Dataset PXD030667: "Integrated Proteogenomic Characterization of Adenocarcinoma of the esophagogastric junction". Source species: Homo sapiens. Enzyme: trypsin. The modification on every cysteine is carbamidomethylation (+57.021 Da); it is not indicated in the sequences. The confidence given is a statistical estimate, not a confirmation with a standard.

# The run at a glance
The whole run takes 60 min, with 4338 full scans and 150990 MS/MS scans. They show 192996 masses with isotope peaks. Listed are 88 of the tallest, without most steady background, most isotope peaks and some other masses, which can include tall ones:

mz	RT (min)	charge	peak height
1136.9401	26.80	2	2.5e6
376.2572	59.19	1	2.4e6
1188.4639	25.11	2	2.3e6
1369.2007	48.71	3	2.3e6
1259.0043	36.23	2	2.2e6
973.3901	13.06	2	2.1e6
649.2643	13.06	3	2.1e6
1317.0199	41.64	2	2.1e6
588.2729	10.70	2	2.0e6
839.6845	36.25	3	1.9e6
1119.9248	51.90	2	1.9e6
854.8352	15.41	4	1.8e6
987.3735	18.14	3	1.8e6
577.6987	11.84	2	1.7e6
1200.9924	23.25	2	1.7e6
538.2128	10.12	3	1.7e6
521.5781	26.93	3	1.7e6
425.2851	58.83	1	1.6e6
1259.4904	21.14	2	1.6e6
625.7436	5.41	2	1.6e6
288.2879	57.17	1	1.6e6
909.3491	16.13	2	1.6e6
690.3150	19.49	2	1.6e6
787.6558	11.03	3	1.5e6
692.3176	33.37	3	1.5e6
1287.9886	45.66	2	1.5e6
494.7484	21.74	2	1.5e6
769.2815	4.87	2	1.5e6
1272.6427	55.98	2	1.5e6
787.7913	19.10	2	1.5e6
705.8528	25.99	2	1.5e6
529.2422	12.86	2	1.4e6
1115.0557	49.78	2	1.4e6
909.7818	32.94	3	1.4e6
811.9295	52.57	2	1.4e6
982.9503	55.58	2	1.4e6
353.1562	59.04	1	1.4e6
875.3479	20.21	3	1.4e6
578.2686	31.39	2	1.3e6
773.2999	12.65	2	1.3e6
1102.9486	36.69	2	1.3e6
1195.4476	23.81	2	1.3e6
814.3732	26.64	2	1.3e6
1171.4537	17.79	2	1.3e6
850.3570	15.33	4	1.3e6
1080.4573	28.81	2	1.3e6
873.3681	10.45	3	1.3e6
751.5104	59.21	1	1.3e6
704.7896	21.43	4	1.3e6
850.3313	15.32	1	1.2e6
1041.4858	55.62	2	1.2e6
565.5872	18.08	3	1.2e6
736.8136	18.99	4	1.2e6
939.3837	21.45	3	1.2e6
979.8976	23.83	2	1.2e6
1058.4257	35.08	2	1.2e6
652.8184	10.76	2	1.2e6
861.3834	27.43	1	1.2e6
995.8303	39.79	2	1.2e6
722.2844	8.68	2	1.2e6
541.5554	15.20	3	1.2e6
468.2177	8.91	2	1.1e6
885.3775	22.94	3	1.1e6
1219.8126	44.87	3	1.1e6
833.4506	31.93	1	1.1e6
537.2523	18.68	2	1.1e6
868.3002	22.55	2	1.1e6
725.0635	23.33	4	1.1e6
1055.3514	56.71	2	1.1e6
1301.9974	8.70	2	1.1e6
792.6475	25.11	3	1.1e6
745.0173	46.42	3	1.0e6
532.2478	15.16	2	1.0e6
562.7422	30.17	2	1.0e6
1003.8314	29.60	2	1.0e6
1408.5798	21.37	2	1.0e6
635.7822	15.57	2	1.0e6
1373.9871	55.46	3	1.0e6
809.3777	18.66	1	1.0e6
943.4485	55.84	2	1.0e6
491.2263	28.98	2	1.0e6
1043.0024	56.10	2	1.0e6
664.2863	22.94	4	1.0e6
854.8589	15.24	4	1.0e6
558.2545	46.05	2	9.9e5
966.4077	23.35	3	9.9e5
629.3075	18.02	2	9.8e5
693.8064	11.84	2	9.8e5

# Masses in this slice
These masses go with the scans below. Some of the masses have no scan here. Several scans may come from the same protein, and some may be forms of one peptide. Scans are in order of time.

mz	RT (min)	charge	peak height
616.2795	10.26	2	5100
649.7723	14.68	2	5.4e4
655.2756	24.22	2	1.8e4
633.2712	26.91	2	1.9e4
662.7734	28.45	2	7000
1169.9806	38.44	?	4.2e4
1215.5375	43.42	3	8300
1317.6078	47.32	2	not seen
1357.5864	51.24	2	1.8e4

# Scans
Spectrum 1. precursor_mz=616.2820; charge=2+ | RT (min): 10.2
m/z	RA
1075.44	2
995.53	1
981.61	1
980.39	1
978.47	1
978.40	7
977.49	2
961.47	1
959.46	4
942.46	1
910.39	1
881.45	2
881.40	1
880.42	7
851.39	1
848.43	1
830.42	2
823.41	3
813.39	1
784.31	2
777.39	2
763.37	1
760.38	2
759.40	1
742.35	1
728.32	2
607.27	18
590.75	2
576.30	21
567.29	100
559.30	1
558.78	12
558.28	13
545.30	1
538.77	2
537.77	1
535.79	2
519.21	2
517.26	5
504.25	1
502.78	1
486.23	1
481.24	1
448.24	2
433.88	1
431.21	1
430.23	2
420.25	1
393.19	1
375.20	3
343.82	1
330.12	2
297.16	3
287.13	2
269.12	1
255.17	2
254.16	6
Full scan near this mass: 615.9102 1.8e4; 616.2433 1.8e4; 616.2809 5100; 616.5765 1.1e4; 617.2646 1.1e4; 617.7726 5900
Annotated peaks: 375.20 [y3 +AER]; 504.25 [y4 +E]; 784.31 [y6 +S(+79.97)L]; 978.40 [y8 +GH]; 1075.44 [y9 +P]; 254.16 [b2 +RP]; 448.24 [b4 +GH]; 728.32 [b6 +S(+79.97)L]; 287.13 [y2-NH3]; 486.23 [y4-H2O]; 823.41 [y7-H3PO4]; 880.42 [y8-H3PO4]; 977.49 [y9-H3PO4]; 430.23 [b4-H2O]; 431.21 [b4-NH3]; 517.26 [b5-H3PO4]; 759.40 [b7-H3PO4]; 830.42 [b8-H3PO4]; 910.39 [b8-H2O]; 959.46 [b9-H3PO4]; 567.29 [parent-H3PO4^2]; 607.27 [parent-H2O^2]
Rank 1: RPGHS(+79.97)LEAER, 99%
From: Huntingtin-interacting protein 1-related protein (HIP1R, O75146)

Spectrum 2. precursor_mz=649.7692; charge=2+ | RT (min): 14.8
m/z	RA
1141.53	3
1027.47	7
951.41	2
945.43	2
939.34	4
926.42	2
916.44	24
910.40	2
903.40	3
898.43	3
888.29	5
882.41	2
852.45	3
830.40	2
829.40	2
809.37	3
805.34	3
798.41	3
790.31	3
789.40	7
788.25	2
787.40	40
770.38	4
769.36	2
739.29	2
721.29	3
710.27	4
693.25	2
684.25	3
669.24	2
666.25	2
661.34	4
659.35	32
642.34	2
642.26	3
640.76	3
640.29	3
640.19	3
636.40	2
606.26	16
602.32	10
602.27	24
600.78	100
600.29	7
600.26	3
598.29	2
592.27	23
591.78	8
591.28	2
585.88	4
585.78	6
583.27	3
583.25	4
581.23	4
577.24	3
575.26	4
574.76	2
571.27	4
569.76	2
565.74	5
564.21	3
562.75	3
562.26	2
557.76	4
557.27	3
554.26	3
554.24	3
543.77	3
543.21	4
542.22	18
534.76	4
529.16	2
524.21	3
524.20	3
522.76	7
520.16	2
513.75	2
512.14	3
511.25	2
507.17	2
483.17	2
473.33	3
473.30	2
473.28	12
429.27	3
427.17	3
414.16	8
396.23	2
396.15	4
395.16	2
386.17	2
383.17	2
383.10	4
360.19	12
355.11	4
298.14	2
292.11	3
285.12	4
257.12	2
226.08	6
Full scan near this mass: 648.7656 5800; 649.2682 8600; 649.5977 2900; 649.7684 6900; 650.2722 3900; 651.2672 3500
Annotated peaks: 360.19 [y3 +QGR]; 473.28 [y4 +L]; 602.32 [y5 +E]; 659.35 [y6 +G]; 787.40 [y7 +Q]; 916.44 [y8 +E]; 522.76 [y9^2 +Q]; 606.26 [y10^2 +S(+79.97)]; 383.10 [b3 +SS(+79.97)Q]; 512.14 [b4 +E]; 640.19 [b5 +Q]; 939.34 [b8 +GEL]; 770.38 [y7-NH3]; 898.43 [y8-H2O]; 1027.47 [y9-NH3]; 513.75 [y9-H2O^2]; 557.27 [y10-H3PO4^2]; 285.12 [b3-H3PO4]; 414.16 [b4-H3PO4]; 542.22 [b5-H3PO4]; 600.78 [parent-H3PO4^2]; 640.76 [parent-H2O^2]
Rank 1: SS(+79.97)QEQGELQGR, 80%; S(+79.97)SQEQGELQGR, 15%
The fragments leave the site open.
From: Huntingtin-interacting protein 1-related protein (HIP1R, O75146)

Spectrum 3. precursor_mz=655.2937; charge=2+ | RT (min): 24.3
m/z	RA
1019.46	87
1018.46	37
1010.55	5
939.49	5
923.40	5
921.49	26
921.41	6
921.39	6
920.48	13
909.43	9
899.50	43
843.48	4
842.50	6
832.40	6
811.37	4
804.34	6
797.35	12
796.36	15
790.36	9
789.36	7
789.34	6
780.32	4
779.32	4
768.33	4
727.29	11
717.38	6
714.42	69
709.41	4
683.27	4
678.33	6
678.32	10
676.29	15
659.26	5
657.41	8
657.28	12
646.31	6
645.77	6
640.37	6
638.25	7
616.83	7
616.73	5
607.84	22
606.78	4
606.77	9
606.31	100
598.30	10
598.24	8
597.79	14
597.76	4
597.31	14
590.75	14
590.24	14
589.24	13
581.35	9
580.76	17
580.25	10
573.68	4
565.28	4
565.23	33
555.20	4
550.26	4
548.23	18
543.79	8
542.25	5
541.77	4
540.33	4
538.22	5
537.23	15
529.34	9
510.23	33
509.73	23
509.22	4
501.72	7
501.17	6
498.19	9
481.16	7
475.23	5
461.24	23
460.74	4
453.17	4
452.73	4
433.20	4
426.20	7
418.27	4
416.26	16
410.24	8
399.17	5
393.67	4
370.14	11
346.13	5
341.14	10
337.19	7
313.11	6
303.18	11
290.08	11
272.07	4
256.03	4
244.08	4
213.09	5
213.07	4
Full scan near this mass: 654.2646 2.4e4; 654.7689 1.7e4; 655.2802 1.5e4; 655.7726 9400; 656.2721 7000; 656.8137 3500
Annotated peaks: 303.18 [y2 +QR]; 416.26 [y3 +L]; 529.34 [y4 +I]; 657.41 [y5 +Q]; 714.42 [y6 +G]; 899.50 [y8 +GQ]; 640.37 [y5-NH3]; 370.14 [b5-H3PO4]; 498.19 [b6-H3PO4]; 683.27 [b8-H3PO4]; 796.36 [b9-H3PO4]; 909.43 [b10-H3PO4]; 606.31 [parent-H3PO4^2]
Rank 1: GS(+79.97)GEGQGQILQR, 99%
From: Myotubularin-related protein 5 (SBF1, O95248)

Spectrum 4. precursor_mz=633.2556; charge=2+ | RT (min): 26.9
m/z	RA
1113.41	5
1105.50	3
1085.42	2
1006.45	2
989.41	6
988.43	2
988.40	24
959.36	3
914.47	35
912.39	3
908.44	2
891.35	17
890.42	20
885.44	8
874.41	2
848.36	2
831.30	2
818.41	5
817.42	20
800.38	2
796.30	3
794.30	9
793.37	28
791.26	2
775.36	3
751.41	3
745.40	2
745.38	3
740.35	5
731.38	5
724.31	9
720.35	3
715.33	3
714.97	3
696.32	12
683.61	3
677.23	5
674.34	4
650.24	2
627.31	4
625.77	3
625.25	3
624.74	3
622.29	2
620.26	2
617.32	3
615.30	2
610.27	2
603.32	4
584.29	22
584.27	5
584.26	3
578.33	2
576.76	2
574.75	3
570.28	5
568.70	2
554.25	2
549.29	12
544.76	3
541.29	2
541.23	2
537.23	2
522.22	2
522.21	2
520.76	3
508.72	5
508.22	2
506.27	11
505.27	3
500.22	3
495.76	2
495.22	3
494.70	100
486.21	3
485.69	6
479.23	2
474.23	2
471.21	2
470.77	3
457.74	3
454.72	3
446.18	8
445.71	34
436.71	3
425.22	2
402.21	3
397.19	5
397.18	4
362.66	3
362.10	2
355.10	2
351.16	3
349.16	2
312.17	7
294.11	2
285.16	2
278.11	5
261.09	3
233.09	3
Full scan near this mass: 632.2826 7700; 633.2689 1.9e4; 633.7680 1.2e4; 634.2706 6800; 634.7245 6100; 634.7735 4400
Annotated peaks: 312.17 [y2 +HR]; 627.31 [y4 +WE]; 794.30 [y5 +S(+79.97)]; 891.35 [y6 +P]; 446.18 [y6^2]; 988.40 [y7 +P]; 494.70 [y7^2]; 278.11 [b2 +YN]; 610.27 [y4-NH3]; 696.32 [y5-H3PO4]; 793.37 [y6-H3PO4]; 397.19 [y6-H3PO4^2]; 890.42 [y7-H3PO4]; 445.71 [y7-H3PO4^2]; 485.69 [y7-H2O^2]; 1085.42 [y8-NH3]; 261.09 [b2-NH3]; 541.23 [b5-H3PO4]; 584.27 [parent-H3PO4^2]; 624.74 [parent-NH3^2]; 677.23 [internal PPS(+79.97)WE]; 625.25 [parent-NH3^2+i]
Rank 1: YNPPS(+79.97)WEHR, 99%
From: Myotubularin-related protein 5 (SBF1, O95248)

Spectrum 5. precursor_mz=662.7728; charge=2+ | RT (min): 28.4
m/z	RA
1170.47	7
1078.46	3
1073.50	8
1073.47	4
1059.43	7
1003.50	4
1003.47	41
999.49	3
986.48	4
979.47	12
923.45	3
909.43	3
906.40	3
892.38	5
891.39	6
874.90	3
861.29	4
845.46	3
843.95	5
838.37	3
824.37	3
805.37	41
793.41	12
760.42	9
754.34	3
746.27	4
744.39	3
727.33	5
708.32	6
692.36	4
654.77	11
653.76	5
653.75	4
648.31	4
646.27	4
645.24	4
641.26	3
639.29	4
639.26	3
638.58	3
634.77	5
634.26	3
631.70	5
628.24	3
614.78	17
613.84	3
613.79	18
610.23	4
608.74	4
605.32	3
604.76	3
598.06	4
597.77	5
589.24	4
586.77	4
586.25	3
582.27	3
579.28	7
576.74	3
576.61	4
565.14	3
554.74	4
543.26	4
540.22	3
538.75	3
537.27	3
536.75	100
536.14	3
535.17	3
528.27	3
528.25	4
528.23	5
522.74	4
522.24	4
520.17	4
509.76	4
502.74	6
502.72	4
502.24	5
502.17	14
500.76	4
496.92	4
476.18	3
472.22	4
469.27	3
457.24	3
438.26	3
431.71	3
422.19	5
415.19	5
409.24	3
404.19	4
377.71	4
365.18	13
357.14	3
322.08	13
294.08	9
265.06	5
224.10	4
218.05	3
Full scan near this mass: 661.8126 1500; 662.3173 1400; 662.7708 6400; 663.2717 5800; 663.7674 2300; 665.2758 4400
Annotated peaks: 365.18 [y3 +SMK]; 579.28 [y5 +DV]; 708.32 [y6 +E]; 805.37 [y7 +P]; 906.40 [y8 +T]; 1003.47 [y9 +P]; 502.24 [y9^2]; 1170.47 [y10 +S(+79.97)]; 634.26 [y11^2 +P]; 322.08 [b3 +GPS(+79.97)]; 520.17 [b5 +PT]; 746.27 [b7 +PE]; 861.29 [b8 +D]; 536.75 [y10-H3PO4^2]; 576.74 [y10-H2O^2]; 422.19 [b5-H3PO4]; 502.17 [b5-H2O]; 648.31 [b7-H3PO4]; 294.08 [a3]; 613.79 [parent-H3PO4^2]; 653.76 [parent-H2O^2]; 265.06 [internal PS(+79.97)]; 540.22 [internal PTPED]; 639.29 [internal PTPEDV]
Rank 1: GPS(+79.97)PTPEDVSMK, 99%
From: G2/mitotic-specific cyclin-B2 (CCNB2, O95067)

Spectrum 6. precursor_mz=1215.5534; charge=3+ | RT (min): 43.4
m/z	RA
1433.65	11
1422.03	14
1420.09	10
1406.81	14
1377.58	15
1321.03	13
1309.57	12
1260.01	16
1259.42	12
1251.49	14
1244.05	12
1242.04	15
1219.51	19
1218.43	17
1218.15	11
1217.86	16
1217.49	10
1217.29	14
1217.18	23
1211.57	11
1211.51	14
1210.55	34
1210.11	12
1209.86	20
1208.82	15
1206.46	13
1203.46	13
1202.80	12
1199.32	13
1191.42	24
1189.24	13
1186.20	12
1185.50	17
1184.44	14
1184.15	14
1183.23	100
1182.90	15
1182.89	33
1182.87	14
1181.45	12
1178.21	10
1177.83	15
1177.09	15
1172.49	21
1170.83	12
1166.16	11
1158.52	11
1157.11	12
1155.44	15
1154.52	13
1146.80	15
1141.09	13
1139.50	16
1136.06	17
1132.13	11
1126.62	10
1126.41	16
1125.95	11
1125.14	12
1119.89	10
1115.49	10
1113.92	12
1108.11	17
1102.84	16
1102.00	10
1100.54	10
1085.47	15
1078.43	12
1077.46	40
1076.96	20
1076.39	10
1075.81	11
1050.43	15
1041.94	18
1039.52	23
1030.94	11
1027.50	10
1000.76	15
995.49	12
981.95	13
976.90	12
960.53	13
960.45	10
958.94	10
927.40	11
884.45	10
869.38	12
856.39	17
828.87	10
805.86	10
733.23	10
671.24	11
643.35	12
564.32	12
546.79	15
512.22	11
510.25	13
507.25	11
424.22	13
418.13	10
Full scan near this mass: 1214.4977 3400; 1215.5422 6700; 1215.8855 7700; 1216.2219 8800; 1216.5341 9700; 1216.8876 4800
Annotated peaks: 1126.62 [y11]; 1041.94 [b19^2]; 1260.01 [b23^2]; 976.90 [b18-NH3^2]; 1251.49 [b23-NH3^2]; 1182.89 [parent-H3PO4^3]; 1209.86 [parent-NH3^3]; 1183.23 [parent-H3PO4^3+i]
Rank 1: VEDATEREEEGDEGGQTHLS(+79.97)PTAPAPSAQLFAPK, 30%; VEDATEREEEGDEGGQTHLSPT(+79.97)APAPSAQLFAPK, 25%
The fragments leave the site open.
From: Myotubularin-related protein 5 (SBF1, O95248), if the peptide is right

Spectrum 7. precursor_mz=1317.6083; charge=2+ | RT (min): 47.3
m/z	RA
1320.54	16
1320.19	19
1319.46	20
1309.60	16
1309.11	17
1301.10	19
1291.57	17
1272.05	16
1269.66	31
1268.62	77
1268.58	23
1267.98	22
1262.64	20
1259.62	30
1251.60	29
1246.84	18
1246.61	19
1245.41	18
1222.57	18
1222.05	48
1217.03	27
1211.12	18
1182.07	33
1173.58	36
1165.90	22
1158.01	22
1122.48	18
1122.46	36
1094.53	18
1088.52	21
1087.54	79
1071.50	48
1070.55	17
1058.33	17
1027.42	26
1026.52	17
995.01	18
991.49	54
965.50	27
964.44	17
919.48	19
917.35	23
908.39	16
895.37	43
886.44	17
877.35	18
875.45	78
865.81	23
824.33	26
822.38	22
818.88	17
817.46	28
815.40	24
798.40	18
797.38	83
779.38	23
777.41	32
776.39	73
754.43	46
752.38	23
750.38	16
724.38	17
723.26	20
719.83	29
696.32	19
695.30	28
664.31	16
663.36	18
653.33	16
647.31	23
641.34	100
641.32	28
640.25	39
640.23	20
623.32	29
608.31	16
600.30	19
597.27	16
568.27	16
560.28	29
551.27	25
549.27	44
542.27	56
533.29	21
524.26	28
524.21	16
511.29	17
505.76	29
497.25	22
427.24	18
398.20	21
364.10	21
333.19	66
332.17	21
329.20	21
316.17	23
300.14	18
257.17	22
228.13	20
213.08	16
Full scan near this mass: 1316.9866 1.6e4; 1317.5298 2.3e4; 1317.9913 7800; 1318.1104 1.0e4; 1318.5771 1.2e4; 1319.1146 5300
Annotated peaks: 333.19 [y2 +WK]; 549.27 [y4 +SE]; 776.39 [y6 +NI]; 875.45 [y7 +V]; 1087.54 [y9 +PD]; 1088.52 [y19^2]; 640.25 [b5]; 824.33 [b7 +PS]; 895.37 [b8 +A]; 1291.57 [b12]; 316.17 [y2-NH3]; 542.27 [b5-H3PO4]; 797.38 [b8-H3PO4]; 877.35 [b8-H2O]; 257.17 [a2]; 1268.62 [parent-H3PO4^2]; 1309.11 [parent-NH3^2]; 653.33 [internal PELGQQ]
Rank 1: RQSST(+79.97)PSAPELGQQPDVNISEWK, 45%; RQSS(+79.97)TPSAPELGQQPDVNISEWK, 20%; RQS(+79.97)STPSAPELGQQPDVNISEWK, 15%; RQSSTPS(+79.97)APELGQQPDVNISEWK, 5%
The fragments leave the site open.
From: Isoform 2 of Phosphorylase b kinase regulatory subunit beta (PHKB, Q93100-2) (or a close relative)

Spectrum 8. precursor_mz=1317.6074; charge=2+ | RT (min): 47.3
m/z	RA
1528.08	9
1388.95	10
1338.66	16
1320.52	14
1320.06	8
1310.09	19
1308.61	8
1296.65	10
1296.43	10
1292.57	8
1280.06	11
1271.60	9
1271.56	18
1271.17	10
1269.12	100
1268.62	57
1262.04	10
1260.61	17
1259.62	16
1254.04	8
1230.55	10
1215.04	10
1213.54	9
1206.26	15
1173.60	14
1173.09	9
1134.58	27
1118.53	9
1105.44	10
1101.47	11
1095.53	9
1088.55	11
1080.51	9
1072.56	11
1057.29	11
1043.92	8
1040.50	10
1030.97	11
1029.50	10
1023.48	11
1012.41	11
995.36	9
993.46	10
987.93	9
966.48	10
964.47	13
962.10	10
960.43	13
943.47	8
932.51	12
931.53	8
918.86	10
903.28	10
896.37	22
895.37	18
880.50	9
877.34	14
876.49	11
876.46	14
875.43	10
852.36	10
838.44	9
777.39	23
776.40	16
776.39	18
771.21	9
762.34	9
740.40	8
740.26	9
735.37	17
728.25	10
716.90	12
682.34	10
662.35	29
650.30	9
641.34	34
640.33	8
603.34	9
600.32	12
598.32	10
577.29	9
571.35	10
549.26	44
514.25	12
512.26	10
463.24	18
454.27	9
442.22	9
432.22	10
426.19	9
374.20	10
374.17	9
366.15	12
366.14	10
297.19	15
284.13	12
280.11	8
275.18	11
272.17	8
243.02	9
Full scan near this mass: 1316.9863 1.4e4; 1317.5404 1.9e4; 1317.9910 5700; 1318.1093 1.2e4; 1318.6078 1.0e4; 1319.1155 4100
Annotated peaks: 549.26 [y4]; 662.35 [y5 +I]; 776.39 [y6 +N]; 895.37 [b8]; 1230.55 [y22-H2O^2]; 877.34 [b8-H2O]; 1023.48 [b10-H3PO4]; 1268.62 [parent-H3PO4^2]; 1308.61 [parent-H2O^2]; 1269.12 [parent-H3PO4^2+i]
Rank 1: RQSST(+79.97)PSAPELGQQPDVNISEWK, 20%; RQSS(+79.97)TPSAPELGQQPDVNISEWK, 20%; RQS(+79.97)STPSAPELGQQPDVNISEWK, 10%; RQSSTPS(+79.97)APELGQQPDVNISEWK, 5%
The fragments leave the site open.
From: Isoform 2 of Phosphorylase b kinase regulatory subunit beta (PHKB, Q93100-2) (or a close relative), if the peptide is right

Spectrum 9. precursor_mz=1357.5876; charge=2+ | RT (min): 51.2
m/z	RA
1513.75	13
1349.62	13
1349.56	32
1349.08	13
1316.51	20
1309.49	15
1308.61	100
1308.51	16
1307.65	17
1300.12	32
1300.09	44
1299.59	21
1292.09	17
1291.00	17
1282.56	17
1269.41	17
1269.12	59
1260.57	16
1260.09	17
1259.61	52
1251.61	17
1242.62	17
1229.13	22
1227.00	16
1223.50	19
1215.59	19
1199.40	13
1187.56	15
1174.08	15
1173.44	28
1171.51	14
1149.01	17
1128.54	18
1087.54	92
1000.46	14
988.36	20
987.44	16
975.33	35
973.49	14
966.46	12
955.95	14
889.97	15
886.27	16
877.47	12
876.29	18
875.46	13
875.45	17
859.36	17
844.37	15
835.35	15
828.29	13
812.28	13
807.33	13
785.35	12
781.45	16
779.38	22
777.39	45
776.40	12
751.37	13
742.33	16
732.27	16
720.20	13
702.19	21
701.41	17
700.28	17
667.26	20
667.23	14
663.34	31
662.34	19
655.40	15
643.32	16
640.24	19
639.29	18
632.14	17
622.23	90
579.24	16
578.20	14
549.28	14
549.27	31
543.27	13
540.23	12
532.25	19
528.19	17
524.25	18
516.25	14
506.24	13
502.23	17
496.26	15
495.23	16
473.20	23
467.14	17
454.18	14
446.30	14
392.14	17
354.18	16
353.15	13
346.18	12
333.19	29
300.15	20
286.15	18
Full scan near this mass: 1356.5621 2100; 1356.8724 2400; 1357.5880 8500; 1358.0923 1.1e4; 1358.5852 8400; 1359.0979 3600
Annotated peaks: 333.19 [y2 +WK]; 549.27 [y4 +SE]; 662.34 [y5 +I]; 776.40 [y6 +N]; 875.46 [y7 +V]; 1087.54 [y9 +PD]; 1215.59 [y10 +Q]; 1513.75 [y13 +LGQ]; 720.20 [b5]; 975.33 [b8 +PSA]; 354.18 [b3-H3PO4]; 622.23 [b5-H3PO4]; 702.19 [b5-H2O]; 886.27 [b7-H2O]; 1308.61 [parent-H3PO4^2]; 1349.08 [parent-NH3^2]; 300.15 [internal ELG]
Rank 1: RQS(+79.97)ST(+79.97)PSAPELGQQPDVNISEWK, 30%; RQS(+79.97)STPS(+79.97)APELGQQPDVNISEWK, 20%; RQS(+79.97)S(+79.97)TPSAPELGQQPDVNISEWK, 15%; RQSS(+79.97)T(+79.97)PSAPELGQQPDVNISEWK, 10%
The fragments leave the site open.
From: Isoform 2 of Phosphorylase b kinase regulatory subunit beta (PHKB, Q93100-2) (or a close relative), if the peptide is right

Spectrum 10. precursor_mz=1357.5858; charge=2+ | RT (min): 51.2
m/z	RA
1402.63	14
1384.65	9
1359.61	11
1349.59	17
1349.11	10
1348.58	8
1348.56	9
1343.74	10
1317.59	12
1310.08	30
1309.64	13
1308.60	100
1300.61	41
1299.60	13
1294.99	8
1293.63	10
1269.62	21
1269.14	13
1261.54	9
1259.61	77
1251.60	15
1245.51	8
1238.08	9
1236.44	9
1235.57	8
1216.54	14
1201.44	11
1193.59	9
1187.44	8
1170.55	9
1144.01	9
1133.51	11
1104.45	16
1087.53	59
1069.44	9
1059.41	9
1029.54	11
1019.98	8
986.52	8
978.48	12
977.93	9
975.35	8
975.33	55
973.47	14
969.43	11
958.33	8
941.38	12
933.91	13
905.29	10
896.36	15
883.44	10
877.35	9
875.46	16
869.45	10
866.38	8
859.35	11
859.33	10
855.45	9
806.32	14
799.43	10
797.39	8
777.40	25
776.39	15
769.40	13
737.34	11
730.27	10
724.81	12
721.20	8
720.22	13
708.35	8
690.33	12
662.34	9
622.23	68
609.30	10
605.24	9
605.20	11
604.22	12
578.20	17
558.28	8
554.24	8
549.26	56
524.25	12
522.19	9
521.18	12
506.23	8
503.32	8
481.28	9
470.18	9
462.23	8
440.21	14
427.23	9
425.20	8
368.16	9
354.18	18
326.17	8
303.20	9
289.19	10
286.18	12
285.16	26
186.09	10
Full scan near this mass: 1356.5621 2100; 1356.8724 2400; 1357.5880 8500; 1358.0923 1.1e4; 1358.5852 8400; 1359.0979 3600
Annotated peaks: 462.23 [y3 +EWK]; 549.26 [y4 +S]; 662.34 [y5 +I]; 776.39 [y6 +N]; 875.46 [y7 +V]; 1087.53 [y9 +PD]; 285.16 [b2 +RQ]; 720.22 [b5 +S(+79.97)ST(+79.97)]; 975.33 [b8 +PSA]; 1201.44 [b10 +PE]; 973.47 [y8-NH3]; 354.18 [b3-H3PO4]; 521.18 [b4-H2O]; 622.23 [b5-H3PO4]; 806.32 [b7-H3PO4]; 877.35 [b8-H3PO4]; 1216.54 [b11-H3PO4]; 977.93 [b18-H3PO4^2]; 1235.57 [b22-H3PO4^2]; 1308.60 [parent-H3PO4^2]; 1348.58 [parent-H2O^2]; 1349.11 [parent-NH3^2]; 440.21 [internal QPDV]
Rank 1: RQS(+79.97)ST(+79.97)PSAPELGQQPDVNISEWK, 50%; RQS(+79.97)S(+79.97)TPSAPELGQQPDVNISEWK, 40%; RQSS(+79.97)T(+79.97)PSAPELGQQPDVNISEWK, 5%
The fragments leave the site open.
From: Isoform 2 of Phosphorylase b kinase regulatory subunit beta (PHKB, Q93100-2) (or a close relative)

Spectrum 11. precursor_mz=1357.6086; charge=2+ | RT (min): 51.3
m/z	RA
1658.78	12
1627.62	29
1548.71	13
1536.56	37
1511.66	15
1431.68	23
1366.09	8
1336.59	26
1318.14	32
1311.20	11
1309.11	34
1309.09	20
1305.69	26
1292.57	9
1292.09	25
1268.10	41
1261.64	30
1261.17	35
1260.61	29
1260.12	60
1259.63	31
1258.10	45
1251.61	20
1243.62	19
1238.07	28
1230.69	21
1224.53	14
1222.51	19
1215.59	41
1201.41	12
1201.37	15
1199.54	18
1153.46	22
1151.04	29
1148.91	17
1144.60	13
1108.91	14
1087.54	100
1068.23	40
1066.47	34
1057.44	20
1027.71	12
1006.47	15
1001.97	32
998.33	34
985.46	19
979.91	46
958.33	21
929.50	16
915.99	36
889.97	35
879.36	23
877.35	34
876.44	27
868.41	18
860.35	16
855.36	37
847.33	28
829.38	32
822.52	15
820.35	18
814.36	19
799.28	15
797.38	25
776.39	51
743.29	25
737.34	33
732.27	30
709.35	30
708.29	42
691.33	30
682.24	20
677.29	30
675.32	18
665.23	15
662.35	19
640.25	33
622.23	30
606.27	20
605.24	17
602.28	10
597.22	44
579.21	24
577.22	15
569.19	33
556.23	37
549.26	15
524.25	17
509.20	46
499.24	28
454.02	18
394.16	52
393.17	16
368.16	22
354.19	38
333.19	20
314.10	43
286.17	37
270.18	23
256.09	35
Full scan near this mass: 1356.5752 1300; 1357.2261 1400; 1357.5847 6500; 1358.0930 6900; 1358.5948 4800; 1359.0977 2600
Annotated peaks: 333.19 [y2 +WK]; 549.26 [y4 +SE]; 662.35 [y5 +I]; 776.39 [y6 +N]; 1087.54 [y9 +PDV]; 1215.59 [y10 +Q]; 640.25 [b5]; 1201.41 [b10]; 354.19 [b3-H3PO4]; 622.23 [b5-H2O]; 877.35 [b8-H3PO4]
Rank 1: RQS(+79.97)STPS(+79.97)APELGQQPDVNISEWK, 65%; RQSST(+79.97)PS(+79.97)APELGQQPDVNISEWK, 10%; RQSS(+79.97)TPS(+79.97)APELGQQPDVNISEWK, 5%
The fragments leave the site open.
From: Isoform 2 of Phosphorylase b kinase regulatory subunit beta (PHKB, Q93100-2) (or a close relative), if the peptide is right

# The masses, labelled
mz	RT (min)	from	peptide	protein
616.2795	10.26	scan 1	RPGHS(+79.97)LEAER	HIP1R
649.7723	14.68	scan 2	SS(+79.97)QEQGELQGR (site uncertain)	HIP1R
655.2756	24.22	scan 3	GS(+79.97)GEGQGQILQR	SBF1
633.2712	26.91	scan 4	YNPPS(+79.97)WEHR	SBF1
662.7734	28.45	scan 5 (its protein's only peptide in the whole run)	GPS(+79.97)PTPEDVSMK	CCNB2 (rests on one peptide)
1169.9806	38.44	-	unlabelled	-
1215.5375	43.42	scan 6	VEDATEREEEGDEGGQTHLS(+79.97)PTAPAPSAQLFAPK (only a guess)	SBF1, if the peptide is right
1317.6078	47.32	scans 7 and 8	RQSST(+79.97)PSAPELGQQPDVNISEWK (site uncertain)	PHKB (or a close relative)
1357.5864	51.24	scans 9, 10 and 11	RQS(+79.97)STPS(+79.97)APELGQQPDVNISEWK (uncertain)	PHKB (or a close relative), if the peptide is right

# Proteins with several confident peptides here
- Scans 1 and 2: 2 peptides of Huntingtin-interacting protein 1-related protein (HIP1R, O75146). These scans cover residues 15-24 and 591-601 of its 1068 residues.
- Scans 3 and 4: 2 peptides of Myotubularin-related protein 5 (SBF1, O95248). These scans cover residues 19-30 and 1074-1082 of its 1868 residues. Scan 6 may belong here too.